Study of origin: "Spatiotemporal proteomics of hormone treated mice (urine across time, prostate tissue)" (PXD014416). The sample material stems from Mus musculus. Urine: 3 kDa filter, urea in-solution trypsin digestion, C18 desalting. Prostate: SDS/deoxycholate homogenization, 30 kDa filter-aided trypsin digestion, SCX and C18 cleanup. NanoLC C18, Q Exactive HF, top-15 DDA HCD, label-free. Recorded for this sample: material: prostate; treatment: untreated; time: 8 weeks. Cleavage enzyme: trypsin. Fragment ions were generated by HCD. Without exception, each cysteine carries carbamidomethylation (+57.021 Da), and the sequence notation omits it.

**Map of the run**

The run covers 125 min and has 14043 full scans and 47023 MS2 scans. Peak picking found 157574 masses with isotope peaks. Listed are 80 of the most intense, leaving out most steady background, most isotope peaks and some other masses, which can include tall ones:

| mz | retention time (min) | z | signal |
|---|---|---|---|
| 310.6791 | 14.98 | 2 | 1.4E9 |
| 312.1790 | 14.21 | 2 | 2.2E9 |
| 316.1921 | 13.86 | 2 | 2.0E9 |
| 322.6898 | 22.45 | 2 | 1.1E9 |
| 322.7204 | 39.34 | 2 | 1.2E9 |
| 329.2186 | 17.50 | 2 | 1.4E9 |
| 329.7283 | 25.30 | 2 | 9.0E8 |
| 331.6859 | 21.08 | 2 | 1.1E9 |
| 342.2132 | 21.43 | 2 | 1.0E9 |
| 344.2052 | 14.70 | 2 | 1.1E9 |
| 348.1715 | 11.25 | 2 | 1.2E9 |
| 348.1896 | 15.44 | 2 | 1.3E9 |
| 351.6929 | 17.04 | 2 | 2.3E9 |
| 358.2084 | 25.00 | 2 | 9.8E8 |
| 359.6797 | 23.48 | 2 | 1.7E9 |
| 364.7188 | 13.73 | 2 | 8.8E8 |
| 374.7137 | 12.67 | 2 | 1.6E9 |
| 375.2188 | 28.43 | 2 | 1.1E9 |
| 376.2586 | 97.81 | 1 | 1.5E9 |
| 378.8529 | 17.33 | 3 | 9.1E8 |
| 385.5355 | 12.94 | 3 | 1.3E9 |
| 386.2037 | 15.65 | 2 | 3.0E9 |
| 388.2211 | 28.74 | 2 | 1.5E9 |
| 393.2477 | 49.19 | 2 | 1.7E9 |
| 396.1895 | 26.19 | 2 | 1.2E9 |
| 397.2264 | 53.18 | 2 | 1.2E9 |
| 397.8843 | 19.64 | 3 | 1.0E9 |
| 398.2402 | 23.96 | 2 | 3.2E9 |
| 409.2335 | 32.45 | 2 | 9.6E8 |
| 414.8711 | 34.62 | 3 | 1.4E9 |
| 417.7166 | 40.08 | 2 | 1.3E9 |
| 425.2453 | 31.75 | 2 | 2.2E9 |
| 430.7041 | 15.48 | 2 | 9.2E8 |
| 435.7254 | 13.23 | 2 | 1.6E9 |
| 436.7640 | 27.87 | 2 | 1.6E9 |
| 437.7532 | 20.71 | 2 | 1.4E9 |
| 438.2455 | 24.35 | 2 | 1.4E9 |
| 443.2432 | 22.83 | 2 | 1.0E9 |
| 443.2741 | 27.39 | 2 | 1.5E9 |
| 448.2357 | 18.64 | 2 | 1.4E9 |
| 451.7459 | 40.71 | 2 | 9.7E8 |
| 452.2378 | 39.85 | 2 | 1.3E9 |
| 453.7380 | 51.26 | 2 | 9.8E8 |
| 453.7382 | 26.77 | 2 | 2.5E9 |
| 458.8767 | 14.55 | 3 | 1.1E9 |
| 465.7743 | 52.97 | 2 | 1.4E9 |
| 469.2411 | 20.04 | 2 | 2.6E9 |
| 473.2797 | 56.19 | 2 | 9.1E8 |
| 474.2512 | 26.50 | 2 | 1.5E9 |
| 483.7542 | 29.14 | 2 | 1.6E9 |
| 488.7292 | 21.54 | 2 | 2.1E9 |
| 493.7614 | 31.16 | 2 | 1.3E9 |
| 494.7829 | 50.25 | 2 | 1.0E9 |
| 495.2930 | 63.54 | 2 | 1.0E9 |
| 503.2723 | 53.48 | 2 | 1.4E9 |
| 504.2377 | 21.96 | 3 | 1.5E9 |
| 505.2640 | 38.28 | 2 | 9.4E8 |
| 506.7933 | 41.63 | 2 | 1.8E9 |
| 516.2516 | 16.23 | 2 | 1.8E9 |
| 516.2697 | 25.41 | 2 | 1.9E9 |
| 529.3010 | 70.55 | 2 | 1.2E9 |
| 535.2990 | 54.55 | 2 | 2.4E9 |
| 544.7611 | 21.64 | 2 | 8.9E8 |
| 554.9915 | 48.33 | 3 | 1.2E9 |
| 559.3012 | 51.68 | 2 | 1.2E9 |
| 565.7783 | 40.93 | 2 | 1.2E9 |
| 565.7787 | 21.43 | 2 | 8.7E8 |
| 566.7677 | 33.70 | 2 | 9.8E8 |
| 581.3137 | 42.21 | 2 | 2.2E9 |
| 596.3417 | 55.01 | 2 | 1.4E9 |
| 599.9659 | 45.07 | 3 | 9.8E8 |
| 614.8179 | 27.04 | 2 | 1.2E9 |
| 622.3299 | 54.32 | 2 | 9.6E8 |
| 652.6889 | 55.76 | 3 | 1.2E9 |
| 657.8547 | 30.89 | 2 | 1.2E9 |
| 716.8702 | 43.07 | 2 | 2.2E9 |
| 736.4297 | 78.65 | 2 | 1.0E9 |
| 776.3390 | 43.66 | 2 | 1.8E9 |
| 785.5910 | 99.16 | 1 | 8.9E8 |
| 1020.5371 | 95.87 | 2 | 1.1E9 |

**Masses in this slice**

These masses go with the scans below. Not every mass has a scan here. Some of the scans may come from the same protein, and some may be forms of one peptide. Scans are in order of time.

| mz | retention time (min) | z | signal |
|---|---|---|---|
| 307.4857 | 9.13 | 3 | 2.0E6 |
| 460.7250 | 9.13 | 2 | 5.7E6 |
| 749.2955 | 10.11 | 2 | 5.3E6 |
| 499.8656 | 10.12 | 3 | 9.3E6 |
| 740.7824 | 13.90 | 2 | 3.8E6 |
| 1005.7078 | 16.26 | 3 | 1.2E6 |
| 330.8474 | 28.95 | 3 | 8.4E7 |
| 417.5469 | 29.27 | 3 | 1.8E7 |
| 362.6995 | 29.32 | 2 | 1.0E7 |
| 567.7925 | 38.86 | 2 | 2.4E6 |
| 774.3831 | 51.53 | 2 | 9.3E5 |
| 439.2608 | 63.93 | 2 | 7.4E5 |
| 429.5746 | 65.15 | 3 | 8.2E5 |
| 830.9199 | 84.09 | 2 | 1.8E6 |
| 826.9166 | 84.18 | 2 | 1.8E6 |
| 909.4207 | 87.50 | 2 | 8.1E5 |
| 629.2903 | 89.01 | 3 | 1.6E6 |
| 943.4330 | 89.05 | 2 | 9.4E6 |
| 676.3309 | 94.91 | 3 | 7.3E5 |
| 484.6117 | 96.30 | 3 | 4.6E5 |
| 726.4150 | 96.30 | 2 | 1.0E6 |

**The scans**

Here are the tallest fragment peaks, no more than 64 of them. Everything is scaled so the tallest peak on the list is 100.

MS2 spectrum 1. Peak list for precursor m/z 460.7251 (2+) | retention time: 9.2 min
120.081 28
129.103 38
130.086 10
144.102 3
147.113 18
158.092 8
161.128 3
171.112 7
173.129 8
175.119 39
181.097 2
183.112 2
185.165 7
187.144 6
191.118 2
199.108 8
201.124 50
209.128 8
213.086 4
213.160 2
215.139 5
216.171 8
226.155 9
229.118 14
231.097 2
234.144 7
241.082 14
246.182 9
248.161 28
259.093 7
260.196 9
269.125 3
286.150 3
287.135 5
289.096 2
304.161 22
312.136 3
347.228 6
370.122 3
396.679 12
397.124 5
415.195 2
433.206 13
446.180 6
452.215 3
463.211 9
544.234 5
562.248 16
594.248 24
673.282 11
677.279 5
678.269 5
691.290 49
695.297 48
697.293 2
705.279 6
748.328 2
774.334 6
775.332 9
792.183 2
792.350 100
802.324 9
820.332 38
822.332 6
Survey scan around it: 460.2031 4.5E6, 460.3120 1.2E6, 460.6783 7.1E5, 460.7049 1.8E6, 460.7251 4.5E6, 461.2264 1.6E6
Likeliest peptide: KPTMCQR [99%]
From: Protein disulfide isomerase Creld2 (Creld2, Q9CYA0)
Annotated peaks: 158.092 is y1-NH3, 175.119 is y1, 209.128 is b2-NH3, 226.155 is b2, 286.150 is y2-NH3, 396.679 is y6²⁺, 446.180 is y3-NH3, 452.215 is prec-NH3²⁺, 463.211 is y3, 594.248 is y4, 678.269 is y5-NH3, 695.297 is y5, 774.334 is y6-H2O, 792.350 is y6

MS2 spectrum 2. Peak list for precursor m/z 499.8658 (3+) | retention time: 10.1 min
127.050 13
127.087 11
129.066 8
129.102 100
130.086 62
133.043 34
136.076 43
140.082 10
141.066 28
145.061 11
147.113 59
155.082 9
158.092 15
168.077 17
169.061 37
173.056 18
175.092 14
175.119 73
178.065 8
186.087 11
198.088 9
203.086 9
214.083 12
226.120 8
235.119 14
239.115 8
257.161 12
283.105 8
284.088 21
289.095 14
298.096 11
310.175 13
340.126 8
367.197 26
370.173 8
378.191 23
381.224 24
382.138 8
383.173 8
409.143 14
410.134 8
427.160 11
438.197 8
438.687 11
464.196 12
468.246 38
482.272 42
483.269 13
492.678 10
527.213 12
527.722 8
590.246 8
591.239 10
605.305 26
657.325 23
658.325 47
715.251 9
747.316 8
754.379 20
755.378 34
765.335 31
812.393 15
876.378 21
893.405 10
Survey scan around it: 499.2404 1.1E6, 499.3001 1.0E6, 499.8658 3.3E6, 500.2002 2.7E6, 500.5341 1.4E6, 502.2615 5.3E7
Likeliest peptide: QGDGSCQCHTGYK [99%]
From: Protein disulfide isomerase Creld2 (Creld2, Q9CYA0)
Annotated peaks: 127.050 is internal-GS-H2O, 129.102 is y1-H2O, 130.086 is y1-NH3, 133.043 is immonium C(cam), 136.076 is immonium Y, 145.061 is internal-GS, 147.113 is y1, 158.092 is a2, 168.077 is b2-H2O, 169.061 is b2-NH3, 173.056 is internal-GD, 186.087 is b2, 239.115 is internal-HT, 283.105 is b3-H2O, 284.088 is b3-NH3, 289.095 is internal-CQ, 298.096 is internal-CH, 310.175 is y2, 340.126 is b4-H2O, 367.197 is y3, 383.173 is y6²⁺, 427.160 is b5-H2O, 438.197 is y7-H2O²⁺, 438.687 is y7-NH3²⁺, 468.246 is y4, 527.213 is y8²⁺, 590.246 is y10-H2O²⁺, 605.305 is y5, 715.251 is b7-H2O, 747.316 is y6-H2O, 765.335 is y6, 876.378 is y7-NH3, 893.405 is y7

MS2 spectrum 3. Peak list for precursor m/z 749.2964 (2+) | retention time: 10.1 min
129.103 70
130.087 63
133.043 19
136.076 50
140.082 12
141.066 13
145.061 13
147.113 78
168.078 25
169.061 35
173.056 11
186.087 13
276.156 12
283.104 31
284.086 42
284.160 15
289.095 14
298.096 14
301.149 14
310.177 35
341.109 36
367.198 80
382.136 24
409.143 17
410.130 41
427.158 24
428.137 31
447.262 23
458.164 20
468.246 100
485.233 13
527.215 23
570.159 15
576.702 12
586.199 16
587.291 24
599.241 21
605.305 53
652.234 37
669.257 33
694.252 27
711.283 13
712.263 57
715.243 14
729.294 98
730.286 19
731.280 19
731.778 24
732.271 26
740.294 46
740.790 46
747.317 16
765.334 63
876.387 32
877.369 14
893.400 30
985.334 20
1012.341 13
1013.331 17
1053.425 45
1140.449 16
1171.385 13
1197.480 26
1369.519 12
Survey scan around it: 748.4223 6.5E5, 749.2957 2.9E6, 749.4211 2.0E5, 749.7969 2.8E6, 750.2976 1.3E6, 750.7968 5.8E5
The same neutral mass as scan 2, at another charge and at about the same time. The peaks in common include that scan's y1, y2, y3, y4, y5, y6, y7 and y8²⁺.
Likeliest peptide: QGDGSCQCHTGYK [99%]
From: Protein disulfide isomerase Creld2 (Creld2, Q9CYA0)
Annotated peaks: 129.103 is y1-H2O, 130.087 is y1-NH3, 133.043 is immonium C(cam), 136.076 is immonium Y, 145.061 is internal-GS, 147.113 is y1, 168.078 is b2-H2O, 169.061 is b2-NH3, 173.056 is internal-GD, 186.087 is b2, 283.104 is b3-H2O, 284.086 is b3-NH3, 289.095 is internal-CQ, 298.096 is internal-CH, 310.177 is y2, 341.109 is b4-NH3, 367.198 is y3, 427.158 is b5-H2O, 428.137 is b5-NH3, 468.246 is y4, 527.215 is y8²⁺, 586.199 is b11-NH3²⁺, 587.291 is y5-H2O, 599.241 is y10²⁺, 605.305 is y5, 715.243 is b7-H2O, 740.294 is prec-H2O²⁺, 740.790 is prec-NH3²⁺, 747.317 is y6-H2O, 765.334 is y6, 893.400 is y7, 1012.341 is b9-H2O, 1013.331 is b9-NH3, 1053.425 is y8, 1140.449 is y9, 1171.385 is b11-NH3, 1197.480 is y10, 1369.519 is y12

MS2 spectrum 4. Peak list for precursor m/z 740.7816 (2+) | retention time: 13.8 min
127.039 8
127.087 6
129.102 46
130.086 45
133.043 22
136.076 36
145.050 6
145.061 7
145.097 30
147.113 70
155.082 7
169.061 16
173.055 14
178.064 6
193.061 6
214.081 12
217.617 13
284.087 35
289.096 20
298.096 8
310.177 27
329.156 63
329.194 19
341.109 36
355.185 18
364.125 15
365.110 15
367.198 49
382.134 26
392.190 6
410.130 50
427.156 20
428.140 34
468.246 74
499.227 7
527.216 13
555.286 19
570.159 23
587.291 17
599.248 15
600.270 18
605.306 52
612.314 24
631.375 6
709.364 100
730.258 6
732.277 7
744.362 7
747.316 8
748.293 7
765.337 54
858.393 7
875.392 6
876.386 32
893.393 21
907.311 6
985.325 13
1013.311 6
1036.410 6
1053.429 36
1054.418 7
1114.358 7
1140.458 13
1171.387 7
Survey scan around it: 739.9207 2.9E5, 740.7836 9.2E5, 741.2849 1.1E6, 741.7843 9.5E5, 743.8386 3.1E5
Compared with scan 2, the neutral mass is about 17.03 Da lighter. The peaks in common include scan 2's y1, y2, y3, y4, y5, y6, y7 and y8²⁺. Moved by the same mass: scan 2's b2 to 169.061.
Likeliest peptide: (pyro)-QGDGSCQCHTGYK [99%]
From: Protein disulfide isomerase Creld2 (Creld2, Q9CYA0)
Annotated peaks: 129.102 is y1-H2O, 130.086 is y1-NH3, 133.043 is immonium C(cam), 136.076 is immonium Y, 145.061 is internal-GS, 147.113 is y1, 169.061 is b2, 173.055 is internal-GD, 284.087 is b3, 289.096 is internal-CQ, 298.096 is internal-CH, 310.177 is y2, 341.109 is b4, 367.198 is y3, 410.130 is b5-H2O, 428.140 is b5, 468.246 is y4, 527.216 is y8²⁺, 570.159 is b6-H2O, 587.291 is y5-H2O, 599.248 is y10²⁺, 605.306 is y5, 732.277 is prec-NH3²⁺, 747.316 is y6-H2O, 765.337 is y6, 875.392 is y7-H2O, 893.393 is y7, 985.325 is a9, 1013.311 is b9, 1036.410 is y8-NH3, 1053.429 is y8, 1114.358 is b10, 1140.458 is y9, 1171.387 is b11

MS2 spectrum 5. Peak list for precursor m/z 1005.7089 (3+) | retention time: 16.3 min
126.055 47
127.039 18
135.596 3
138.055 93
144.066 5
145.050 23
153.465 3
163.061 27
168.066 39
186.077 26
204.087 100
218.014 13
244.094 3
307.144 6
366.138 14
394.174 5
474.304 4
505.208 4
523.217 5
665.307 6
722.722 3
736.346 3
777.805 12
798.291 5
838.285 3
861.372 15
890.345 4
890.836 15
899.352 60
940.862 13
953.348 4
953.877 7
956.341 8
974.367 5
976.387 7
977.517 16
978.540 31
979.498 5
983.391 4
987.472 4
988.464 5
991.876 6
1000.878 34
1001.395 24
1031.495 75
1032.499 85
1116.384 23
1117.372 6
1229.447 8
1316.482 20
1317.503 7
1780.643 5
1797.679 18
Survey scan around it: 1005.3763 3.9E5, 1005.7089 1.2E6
Likeliest peptide: N(HexNAc2Hex5)ETHSICSACDESCK isolated at M+1 [90%]
From: Protein disulfide isomerase Creld2 (Creld2, Q9CYA0)
Annotated peaks: 138.055 is HexNAc fragment, 144.066 is HexNAc fragment, 168.066 is HexNAc-2H2O, 186.077 is HexNAc-H2O, 204.087 is HexNAc, 244.094 is b2, 307.144 is y2, 366.138 is HexHexNAc, 394.174 is y3, 505.208 is y4-H2O, 523.217 is y4, 777.805 is y13²⁺, 798.291 is y6, 899.352 is Y0²⁺, 956.341 is y8, 983.391 is b9-NH3, 1000.878 is Y1²⁺, 1116.384 is y9, 1229.447 is y10, 1316.482 is y11, 1797.679 is Y0

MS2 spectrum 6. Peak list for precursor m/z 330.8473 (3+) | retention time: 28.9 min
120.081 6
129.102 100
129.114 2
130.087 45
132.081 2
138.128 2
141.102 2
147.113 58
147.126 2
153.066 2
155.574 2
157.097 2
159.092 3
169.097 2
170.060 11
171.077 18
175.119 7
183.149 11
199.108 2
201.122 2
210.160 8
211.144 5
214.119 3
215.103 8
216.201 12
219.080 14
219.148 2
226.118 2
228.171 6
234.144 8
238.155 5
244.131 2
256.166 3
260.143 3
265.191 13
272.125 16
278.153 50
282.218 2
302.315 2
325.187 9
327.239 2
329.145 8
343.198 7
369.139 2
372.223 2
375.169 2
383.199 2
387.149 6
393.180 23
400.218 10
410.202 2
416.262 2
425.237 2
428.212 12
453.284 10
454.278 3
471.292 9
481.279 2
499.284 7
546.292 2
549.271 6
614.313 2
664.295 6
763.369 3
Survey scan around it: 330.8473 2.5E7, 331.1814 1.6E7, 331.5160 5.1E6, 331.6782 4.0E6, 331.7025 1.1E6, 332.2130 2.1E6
Likeliest peptide: KVVEMEQK [80%]; none of these [20%]
From: Nebulin (Neb, A0A571BF58), if the peptide is right
Annotated peaks: 129.102 is y1-H2O, 130.087 is y1-NH3, 147.113 is y1, 210.160 is b2-H2O, 211.144 is b2-NH3, 228.171 is b2, 327.239 is b3, 664.295 is y5, 763.369 is y6

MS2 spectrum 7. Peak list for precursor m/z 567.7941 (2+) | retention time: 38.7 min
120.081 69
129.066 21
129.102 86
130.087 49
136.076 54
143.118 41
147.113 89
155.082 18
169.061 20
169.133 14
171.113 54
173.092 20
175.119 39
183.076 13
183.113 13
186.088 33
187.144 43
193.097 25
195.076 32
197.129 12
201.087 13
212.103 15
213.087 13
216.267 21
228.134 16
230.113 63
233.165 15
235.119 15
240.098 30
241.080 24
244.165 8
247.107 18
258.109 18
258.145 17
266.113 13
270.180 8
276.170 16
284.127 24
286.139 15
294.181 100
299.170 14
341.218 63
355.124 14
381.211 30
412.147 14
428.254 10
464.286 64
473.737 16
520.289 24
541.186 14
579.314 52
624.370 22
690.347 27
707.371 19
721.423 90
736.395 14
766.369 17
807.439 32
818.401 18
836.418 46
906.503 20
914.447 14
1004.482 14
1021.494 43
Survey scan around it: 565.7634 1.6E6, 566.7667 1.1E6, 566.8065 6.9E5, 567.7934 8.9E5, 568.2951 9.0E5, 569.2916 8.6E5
Likeliest peptide: LGQEQDGIFK [99%]
From: Neuroblastoma amplified sequence (Nbas, E9Q411)
Annotated peaks: 120.081 is immonium F, 129.102 is y1-H2O, 130.087 is y1-NH3, 143.118 is a2, 147.113 is y1, 171.113 is b2, 276.170 is y2-H2O, 286.139 is internal-DGI, 294.181 is y2, 299.170 is b3, 464.286 is y4, 473.737 is y8-H2O²⁺, 579.314 is y5, 690.347 is y6-NH3, 707.371 is y6, 818.401 is y7-H2O, 836.418 is y7, 1021.494 is y9

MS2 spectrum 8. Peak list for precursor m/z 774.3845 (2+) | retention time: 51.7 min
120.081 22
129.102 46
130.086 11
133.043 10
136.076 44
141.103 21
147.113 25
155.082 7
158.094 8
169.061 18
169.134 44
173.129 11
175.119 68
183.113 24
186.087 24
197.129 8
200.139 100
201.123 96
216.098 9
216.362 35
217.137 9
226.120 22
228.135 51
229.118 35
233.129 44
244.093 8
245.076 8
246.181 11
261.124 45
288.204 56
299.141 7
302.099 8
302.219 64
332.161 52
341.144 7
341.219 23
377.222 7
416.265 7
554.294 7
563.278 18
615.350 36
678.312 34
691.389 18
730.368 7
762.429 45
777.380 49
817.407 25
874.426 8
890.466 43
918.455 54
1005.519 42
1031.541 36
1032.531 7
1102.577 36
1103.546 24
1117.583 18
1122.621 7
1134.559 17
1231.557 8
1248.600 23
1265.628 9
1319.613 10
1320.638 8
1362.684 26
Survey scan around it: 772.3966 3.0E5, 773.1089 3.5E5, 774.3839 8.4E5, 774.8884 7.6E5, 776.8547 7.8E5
Likeliest peptide: GQPYAITSDTPELR [99%]
From: Nebulin (Neb, A0A571BF58)
Annotated peaks: 136.076 is immonium Y, 158.094 is a2, 169.061 is b2-NH3, 175.119 is y1, 186.087 is b2, 288.204 is y2, 332.161 is internal-PYA, 615.350 is y5, 730.368 is y6, 817.407 is y7, 918.455 is y8, 1031.541 is y9, 1102.577 is y10, 1248.600 is y11-NH3, 1265.628 is y11, 1362.684 is y12
Probably mixed in: DIANENEAQFQIR (2+, m/z 774.38): 229.118 is b2, 416.265 is y3, 691.389 is y5, 762.429 is y6, 1005.519 is y8, 1134.559 is y9

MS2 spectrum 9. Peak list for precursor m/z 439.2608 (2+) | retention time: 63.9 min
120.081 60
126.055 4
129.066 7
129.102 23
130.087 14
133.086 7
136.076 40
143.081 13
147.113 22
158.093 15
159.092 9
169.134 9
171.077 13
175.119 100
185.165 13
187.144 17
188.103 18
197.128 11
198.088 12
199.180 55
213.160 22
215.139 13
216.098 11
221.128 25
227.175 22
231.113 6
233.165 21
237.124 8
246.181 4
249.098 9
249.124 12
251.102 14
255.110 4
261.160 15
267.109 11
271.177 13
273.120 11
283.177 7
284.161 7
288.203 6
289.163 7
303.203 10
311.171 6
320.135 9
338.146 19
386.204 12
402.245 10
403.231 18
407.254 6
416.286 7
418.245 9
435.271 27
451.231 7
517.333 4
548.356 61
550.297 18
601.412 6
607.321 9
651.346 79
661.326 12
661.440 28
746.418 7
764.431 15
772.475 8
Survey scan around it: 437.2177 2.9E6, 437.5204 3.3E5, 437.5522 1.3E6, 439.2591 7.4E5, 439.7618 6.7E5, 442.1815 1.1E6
Likeliest peptide: LLTFLDR [99%]
From: Neuroblastoma amplified sequence (Nbas, E9Q411)
Annotated peaks: 120.081 is immonium F, 158.093 is y1-NH3, 175.119 is y1, 199.180 is a2, 227.175 is b2, 273.120 is y2-NH3, 386.204 is y3-NH3, 403.231 is y3, 550.297 is y4, 651.346 is y5, 746.418 is y6-H2O, 764.431 is y6

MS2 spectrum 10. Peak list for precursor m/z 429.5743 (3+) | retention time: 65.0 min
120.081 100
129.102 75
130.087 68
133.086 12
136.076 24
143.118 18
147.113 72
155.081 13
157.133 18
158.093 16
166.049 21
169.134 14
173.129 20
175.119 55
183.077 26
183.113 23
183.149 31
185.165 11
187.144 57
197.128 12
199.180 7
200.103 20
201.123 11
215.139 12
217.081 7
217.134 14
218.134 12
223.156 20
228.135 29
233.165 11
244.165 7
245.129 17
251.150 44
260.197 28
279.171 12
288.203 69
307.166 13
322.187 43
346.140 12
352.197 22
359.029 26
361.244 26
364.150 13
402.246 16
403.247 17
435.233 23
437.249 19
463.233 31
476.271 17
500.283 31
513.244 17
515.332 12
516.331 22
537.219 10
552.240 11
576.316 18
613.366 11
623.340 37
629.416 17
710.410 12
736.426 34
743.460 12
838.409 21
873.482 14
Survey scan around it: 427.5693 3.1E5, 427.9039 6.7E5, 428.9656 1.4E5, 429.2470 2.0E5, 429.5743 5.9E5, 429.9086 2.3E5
Likeliest peptide: AQTLHLFDTLK [99%]
From: Neuroblastoma amplified sequence (Nbas, E9Q411)
Annotated peaks: 120.081 is immonium F, 129.102 is y1-H2O, 130.087 is y1-NH3, 147.113 is y1, 183.077 is b2-NH3, 200.103 is b2, 260.197 is y2, 346.140 is internal-FDT-H2O, 352.197 is internal-TLH, 361.244 is y3, 364.150 is internal-FDT, 437.249 is y7²⁺, 476.271 is y4, 513.244 is internal-HLFD, 623.340 is y5, 736.426 is y6, 873.482 is y7

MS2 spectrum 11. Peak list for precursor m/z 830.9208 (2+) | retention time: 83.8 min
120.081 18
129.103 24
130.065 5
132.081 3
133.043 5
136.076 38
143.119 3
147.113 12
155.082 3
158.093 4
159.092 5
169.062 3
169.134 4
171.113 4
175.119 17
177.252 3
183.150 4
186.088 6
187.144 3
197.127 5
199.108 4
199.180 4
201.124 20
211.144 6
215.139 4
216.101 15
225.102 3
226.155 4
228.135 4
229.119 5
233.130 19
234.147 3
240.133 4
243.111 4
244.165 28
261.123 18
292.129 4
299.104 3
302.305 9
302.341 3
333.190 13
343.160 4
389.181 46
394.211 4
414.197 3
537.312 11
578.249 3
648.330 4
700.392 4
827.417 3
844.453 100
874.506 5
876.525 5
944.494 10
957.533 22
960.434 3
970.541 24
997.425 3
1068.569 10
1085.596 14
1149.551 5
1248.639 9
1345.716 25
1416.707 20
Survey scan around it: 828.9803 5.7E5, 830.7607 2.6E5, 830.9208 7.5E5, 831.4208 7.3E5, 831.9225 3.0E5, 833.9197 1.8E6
Likeliest peptide: WEPYQLPVLSDASR [99%]
From: Lactosylceramide 4-alpha-galactosyltransferase (A4galt, Q67BJ4)
Annotated peaks: 136.076 is immonium Y, 158.093 is y1-NH3, 159.092 is immonium W, 175.119 is y1, 333.190 is y3, 389.181 is internal-PYQ, 648.330 is y6, 827.417 is y8-NH3, 844.453 is y8, 957.533 is y9, 1068.569 is y10-NH3, 1085.596 is y10, 1248.639 is y11, 1345.716 is y12

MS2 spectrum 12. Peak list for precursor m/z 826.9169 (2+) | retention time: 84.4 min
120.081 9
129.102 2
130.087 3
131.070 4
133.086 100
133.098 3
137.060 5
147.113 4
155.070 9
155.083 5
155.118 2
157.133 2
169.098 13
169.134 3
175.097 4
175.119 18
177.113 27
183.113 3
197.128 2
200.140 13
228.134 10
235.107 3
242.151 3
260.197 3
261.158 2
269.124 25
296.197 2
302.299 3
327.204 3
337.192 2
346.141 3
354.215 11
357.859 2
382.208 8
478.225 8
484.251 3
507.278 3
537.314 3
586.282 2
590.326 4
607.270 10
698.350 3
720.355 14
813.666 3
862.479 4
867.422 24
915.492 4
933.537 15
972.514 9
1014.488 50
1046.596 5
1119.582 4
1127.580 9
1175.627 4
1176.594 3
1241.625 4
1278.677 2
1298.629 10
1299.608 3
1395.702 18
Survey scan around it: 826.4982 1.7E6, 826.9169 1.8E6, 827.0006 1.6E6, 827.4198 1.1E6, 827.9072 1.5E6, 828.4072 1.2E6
Likeliest peptide: VSAPGNIFFLETSDR [99%]
From: Lactosylceramide 4-alpha-galactosyltransferase (A4galt, Q67BJ4)
Annotated peaks: 120.081 is immonium F, 169.098 is b2-H2O, 175.119 is y1, 269.124 is internal-PGN, 337.192 is b4-H2O, 382.208 is internal-PGNI, 478.225 is y4, 607.270 is y5, 698.350 is y12²⁺, 720.355 is y6, 867.422 is y7, 1014.488 is y8, 1127.580 is y9, 1175.627 is b11, 1241.625 is y10, 1298.629 is y11, 1395.702 is y12

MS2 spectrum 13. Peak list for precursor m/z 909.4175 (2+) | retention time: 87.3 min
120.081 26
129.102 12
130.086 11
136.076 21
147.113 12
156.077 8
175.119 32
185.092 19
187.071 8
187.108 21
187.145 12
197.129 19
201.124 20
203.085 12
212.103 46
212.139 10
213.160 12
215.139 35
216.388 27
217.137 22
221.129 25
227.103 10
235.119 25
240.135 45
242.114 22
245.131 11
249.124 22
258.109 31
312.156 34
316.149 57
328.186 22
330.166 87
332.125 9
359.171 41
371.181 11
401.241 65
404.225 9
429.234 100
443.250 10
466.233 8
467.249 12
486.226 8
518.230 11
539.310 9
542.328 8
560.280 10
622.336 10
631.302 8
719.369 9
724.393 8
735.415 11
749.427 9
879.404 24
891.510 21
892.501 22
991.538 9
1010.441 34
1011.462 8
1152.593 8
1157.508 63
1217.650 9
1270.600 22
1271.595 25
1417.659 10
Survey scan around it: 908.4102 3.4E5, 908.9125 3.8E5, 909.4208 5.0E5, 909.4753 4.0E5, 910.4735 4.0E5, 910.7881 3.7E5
Likeliest peptide: TSPNFLFMCSVESAAR isolated at M+1 [60%]; TSPN(deam)FLFMCSVESAAR [35%]
From: Lactosylceramide 4-alpha-galactosyltransferase (A4galt, Q67BJ4)
Annotated peaks, assuming the first: 120.081 is immonium F, 175.119 is y1, 404.225 is y4, 719.369 is y7, 879.404 is y8, 1010.441 is y9, 1157.508 is y10, 1270.600 is y11, 1271.595 is y11 iso1, 1417.659 is y12

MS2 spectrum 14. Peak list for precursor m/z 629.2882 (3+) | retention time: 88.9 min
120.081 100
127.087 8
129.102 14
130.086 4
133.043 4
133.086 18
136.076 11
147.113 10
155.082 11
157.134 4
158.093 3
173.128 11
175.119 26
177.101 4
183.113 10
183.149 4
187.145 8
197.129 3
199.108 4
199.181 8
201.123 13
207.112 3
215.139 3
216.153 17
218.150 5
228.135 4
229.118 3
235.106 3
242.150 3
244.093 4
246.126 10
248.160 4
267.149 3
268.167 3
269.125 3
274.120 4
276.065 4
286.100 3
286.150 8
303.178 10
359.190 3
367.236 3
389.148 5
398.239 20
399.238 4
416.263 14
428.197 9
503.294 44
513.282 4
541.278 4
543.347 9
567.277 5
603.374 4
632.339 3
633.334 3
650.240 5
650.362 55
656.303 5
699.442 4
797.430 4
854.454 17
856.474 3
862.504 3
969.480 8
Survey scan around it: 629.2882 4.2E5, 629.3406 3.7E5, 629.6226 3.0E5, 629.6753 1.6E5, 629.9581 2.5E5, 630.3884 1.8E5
Likeliest peptide: GPLCIDCTDGFFSLQR [99%]
From: Protein disulfide isomerase Creld2 (Creld2, Q9CYA0)
Annotated peaks: 120.081 is immonium F, 127.087 is a2, 133.043 is immonium C(cam), 155.082 is b2, 158.093 is y1-NH3, 173.128 is internal-SL-CO, 175.119 is y1, 183.113 is internal-SL-H2O, 201.123 is internal-SL, 207.112 is internal-FS-CO, 229.118 is internal-ID, 235.106 is internal-FS, 242.150 is internal-LQ, 246.126 is internal-LC-CO, 268.167 is b3, 274.120 is internal-LC, 276.065 is internal-DC, 286.150 is y2-NH3, 303.178 is y2, 389.148 is internal-CID, 399.238 is y3-NH3, 416.263 is y3, 428.197 is b4, 503.294 is y4, 513.282 is a5, 541.278 is b5, 633.334 is y5-NH3, 650.362 is y5, 656.303 is b6, 797.430 is y6, 854.454 is y7, 969.480 is y8

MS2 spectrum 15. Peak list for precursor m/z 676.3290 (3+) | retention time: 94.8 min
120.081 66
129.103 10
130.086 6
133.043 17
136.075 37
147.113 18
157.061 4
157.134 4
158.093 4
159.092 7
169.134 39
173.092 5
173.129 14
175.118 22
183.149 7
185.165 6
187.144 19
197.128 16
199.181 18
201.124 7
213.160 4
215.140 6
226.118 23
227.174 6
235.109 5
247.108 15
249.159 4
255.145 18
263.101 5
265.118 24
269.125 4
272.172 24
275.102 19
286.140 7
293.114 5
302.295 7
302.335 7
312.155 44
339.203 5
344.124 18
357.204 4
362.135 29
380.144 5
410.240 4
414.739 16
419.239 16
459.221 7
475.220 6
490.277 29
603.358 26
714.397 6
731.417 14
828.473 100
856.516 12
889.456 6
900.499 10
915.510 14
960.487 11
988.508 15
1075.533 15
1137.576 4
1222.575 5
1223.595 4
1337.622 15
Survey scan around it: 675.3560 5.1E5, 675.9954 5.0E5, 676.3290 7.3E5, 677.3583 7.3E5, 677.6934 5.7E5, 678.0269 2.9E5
Likeliest peptide: EYSLPVDFSCPQLAFPR isolated at M+1 [99%]
From: Lactosylceramide 4-alpha-galactosyltransferase (A4galt, Q67BJ4)
Annotated peaks: 120.081 is immonium F, 133.043 is immonium C(cam), 136.075 is immonium Y, 158.093 is y1-NH3, 169.134 is internal-PV-CO, 173.129 is internal-SL-CO, 175.118 is y1, 197.128 is internal-PV, 201.124 is internal-SL, 226.118 is internal-PQ, 235.109 is internal-FS, 255.145 is y2-NH3, 263.101 is internal-DF, 265.118 is a2, 272.172 is y2, 275.102 is b2-H2O, 293.114 is b2, 312.155 is internal-PVD, 339.203 is internal-PQL, 362.135 is b3-H2O, 380.144 is b3, 410.240 is internal-PQLA, 414.739 is y7²⁺, 419.239 is y3, 459.221 is internal-PVDF, 475.220 is b4-H2O, 490.277 is y4, 603.358 is y5, 714.397 is y6-NH3, 731.417 is y6, 828.473 is y7, 988.508 is y8, 1075.533 is y9, 1337.622 is y11

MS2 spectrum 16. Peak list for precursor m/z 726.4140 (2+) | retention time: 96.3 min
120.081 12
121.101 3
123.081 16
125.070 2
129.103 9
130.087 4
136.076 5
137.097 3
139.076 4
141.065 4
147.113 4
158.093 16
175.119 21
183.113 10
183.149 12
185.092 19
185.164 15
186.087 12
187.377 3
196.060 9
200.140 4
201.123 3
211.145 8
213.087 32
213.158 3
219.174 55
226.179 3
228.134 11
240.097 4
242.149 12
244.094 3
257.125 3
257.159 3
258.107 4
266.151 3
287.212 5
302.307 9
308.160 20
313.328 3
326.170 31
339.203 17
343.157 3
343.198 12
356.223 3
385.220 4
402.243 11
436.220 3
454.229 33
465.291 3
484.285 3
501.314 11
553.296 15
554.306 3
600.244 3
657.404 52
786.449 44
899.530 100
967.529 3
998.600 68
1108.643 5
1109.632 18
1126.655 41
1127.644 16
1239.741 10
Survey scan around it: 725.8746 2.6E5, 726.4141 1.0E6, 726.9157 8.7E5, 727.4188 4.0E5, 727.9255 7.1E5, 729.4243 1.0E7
Likeliest peptide: DPLQVLEGVVGAVR [99%]
From: Neuroblastoma amplified sequence (Nbas, E9Q411)
Annotated peaks: 158.093 is y1-NH3, 175.119 is y1, 183.149 is internal-PL-CO, 185.092 is a2, 185.164 is internal-VL-CO, 200.140 is internal-QV-CO, 211.145 is internal-PL, 213.087 is b2, 213.158 is internal-VL, 228.134 is internal-QV, 242.149 is internal-LQ, 257.159 is y2-NH3, 308.160 is b3-H2O, 326.170 is b3, 339.203 is internal-PLQ, 385.220 is y4-NH3, 402.243 is y4, 436.220 is b4-H2O, 454.229 is b4, 484.285 is y5-NH3, 501.314 is y5, 553.296 is b5, 657.404 is y7, 786.449 is y8, 899.530 is y9, 998.600 is y10, 1108.643 is y11-H2O, 1109.632 is y11-NH3, 1126.655 is y11, 1239.741 is y12

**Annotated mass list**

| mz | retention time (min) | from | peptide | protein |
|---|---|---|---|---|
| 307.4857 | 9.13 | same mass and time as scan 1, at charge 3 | KPTMCQR | Creld2 |
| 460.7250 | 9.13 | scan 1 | KPTMCQR | Creld2 |
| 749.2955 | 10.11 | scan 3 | QGDGSCQCHTGYK | Creld2 |
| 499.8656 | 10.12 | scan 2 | QGDGSCQCHTGYK | Creld2 |
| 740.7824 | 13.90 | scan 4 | (pyro)-QGDGSCQCHTGYK | Creld2 |
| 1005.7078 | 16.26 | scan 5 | N(HexNAc2Hex5)ETHSICSACDESCK isolated at M+1 | Creld2 |
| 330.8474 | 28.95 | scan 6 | KVVEMEQK (uncertain) | Neb, if the peptide is right |
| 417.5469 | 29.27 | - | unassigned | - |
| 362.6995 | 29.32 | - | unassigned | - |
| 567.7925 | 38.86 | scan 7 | LGQEQDGIFK | Nbas |
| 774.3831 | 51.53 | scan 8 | GQPYAITSDTPELR | Neb |
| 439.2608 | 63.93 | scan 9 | LLTFLDR | Nbas |
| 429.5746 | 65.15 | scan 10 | AQTLHLFDTLK | Nbas |
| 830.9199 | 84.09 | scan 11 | WEPYQLPVLSDASR | A4galt |
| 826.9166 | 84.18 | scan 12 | VSAPGNIFFLETSDR | A4galt |
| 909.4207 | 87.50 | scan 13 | TSPNFLFMCSVESAAR isolated at M+1 (uncertain) | A4galt |
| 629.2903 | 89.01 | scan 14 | GPLCIDCTDGFFSLQR | Creld2 |
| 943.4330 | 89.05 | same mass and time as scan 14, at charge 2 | GPLCIDCTDGFFSLQR | Creld2 |
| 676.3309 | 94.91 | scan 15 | EYSLPVDFSCPQLAFPR isolated at M+1 | A4galt |
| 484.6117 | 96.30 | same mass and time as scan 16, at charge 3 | DPLQVLEGVVGAVR | Nbas |
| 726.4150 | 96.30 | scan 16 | DPLQVLEGVVGAVR | Nbas |

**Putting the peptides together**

- Scans 1, 2, 3, 4, 5 and 14: 4 peptides of Protein disulfide isomerase Creld2 (Creld2, Q9CYA0). These scans cover residues 25-31 and 159-202 of its 350 residues.
- Scans 7, 9, 10 and 16: 4 peptides of Neuroblastoma amplified sequence (Nbas, E9Q411). These scans cover residues 313-322, 687-693, 1708-1718 and 2045-2058 of its 2356 residues.
- Scans 11, 12, 13 and 15: 4 peptides of Lactosylceramide 4-alpha-galactosyltransferase (A4galt, Q67BJ4). These scans cover residues 62-109 and 172-185 of its 359 residues.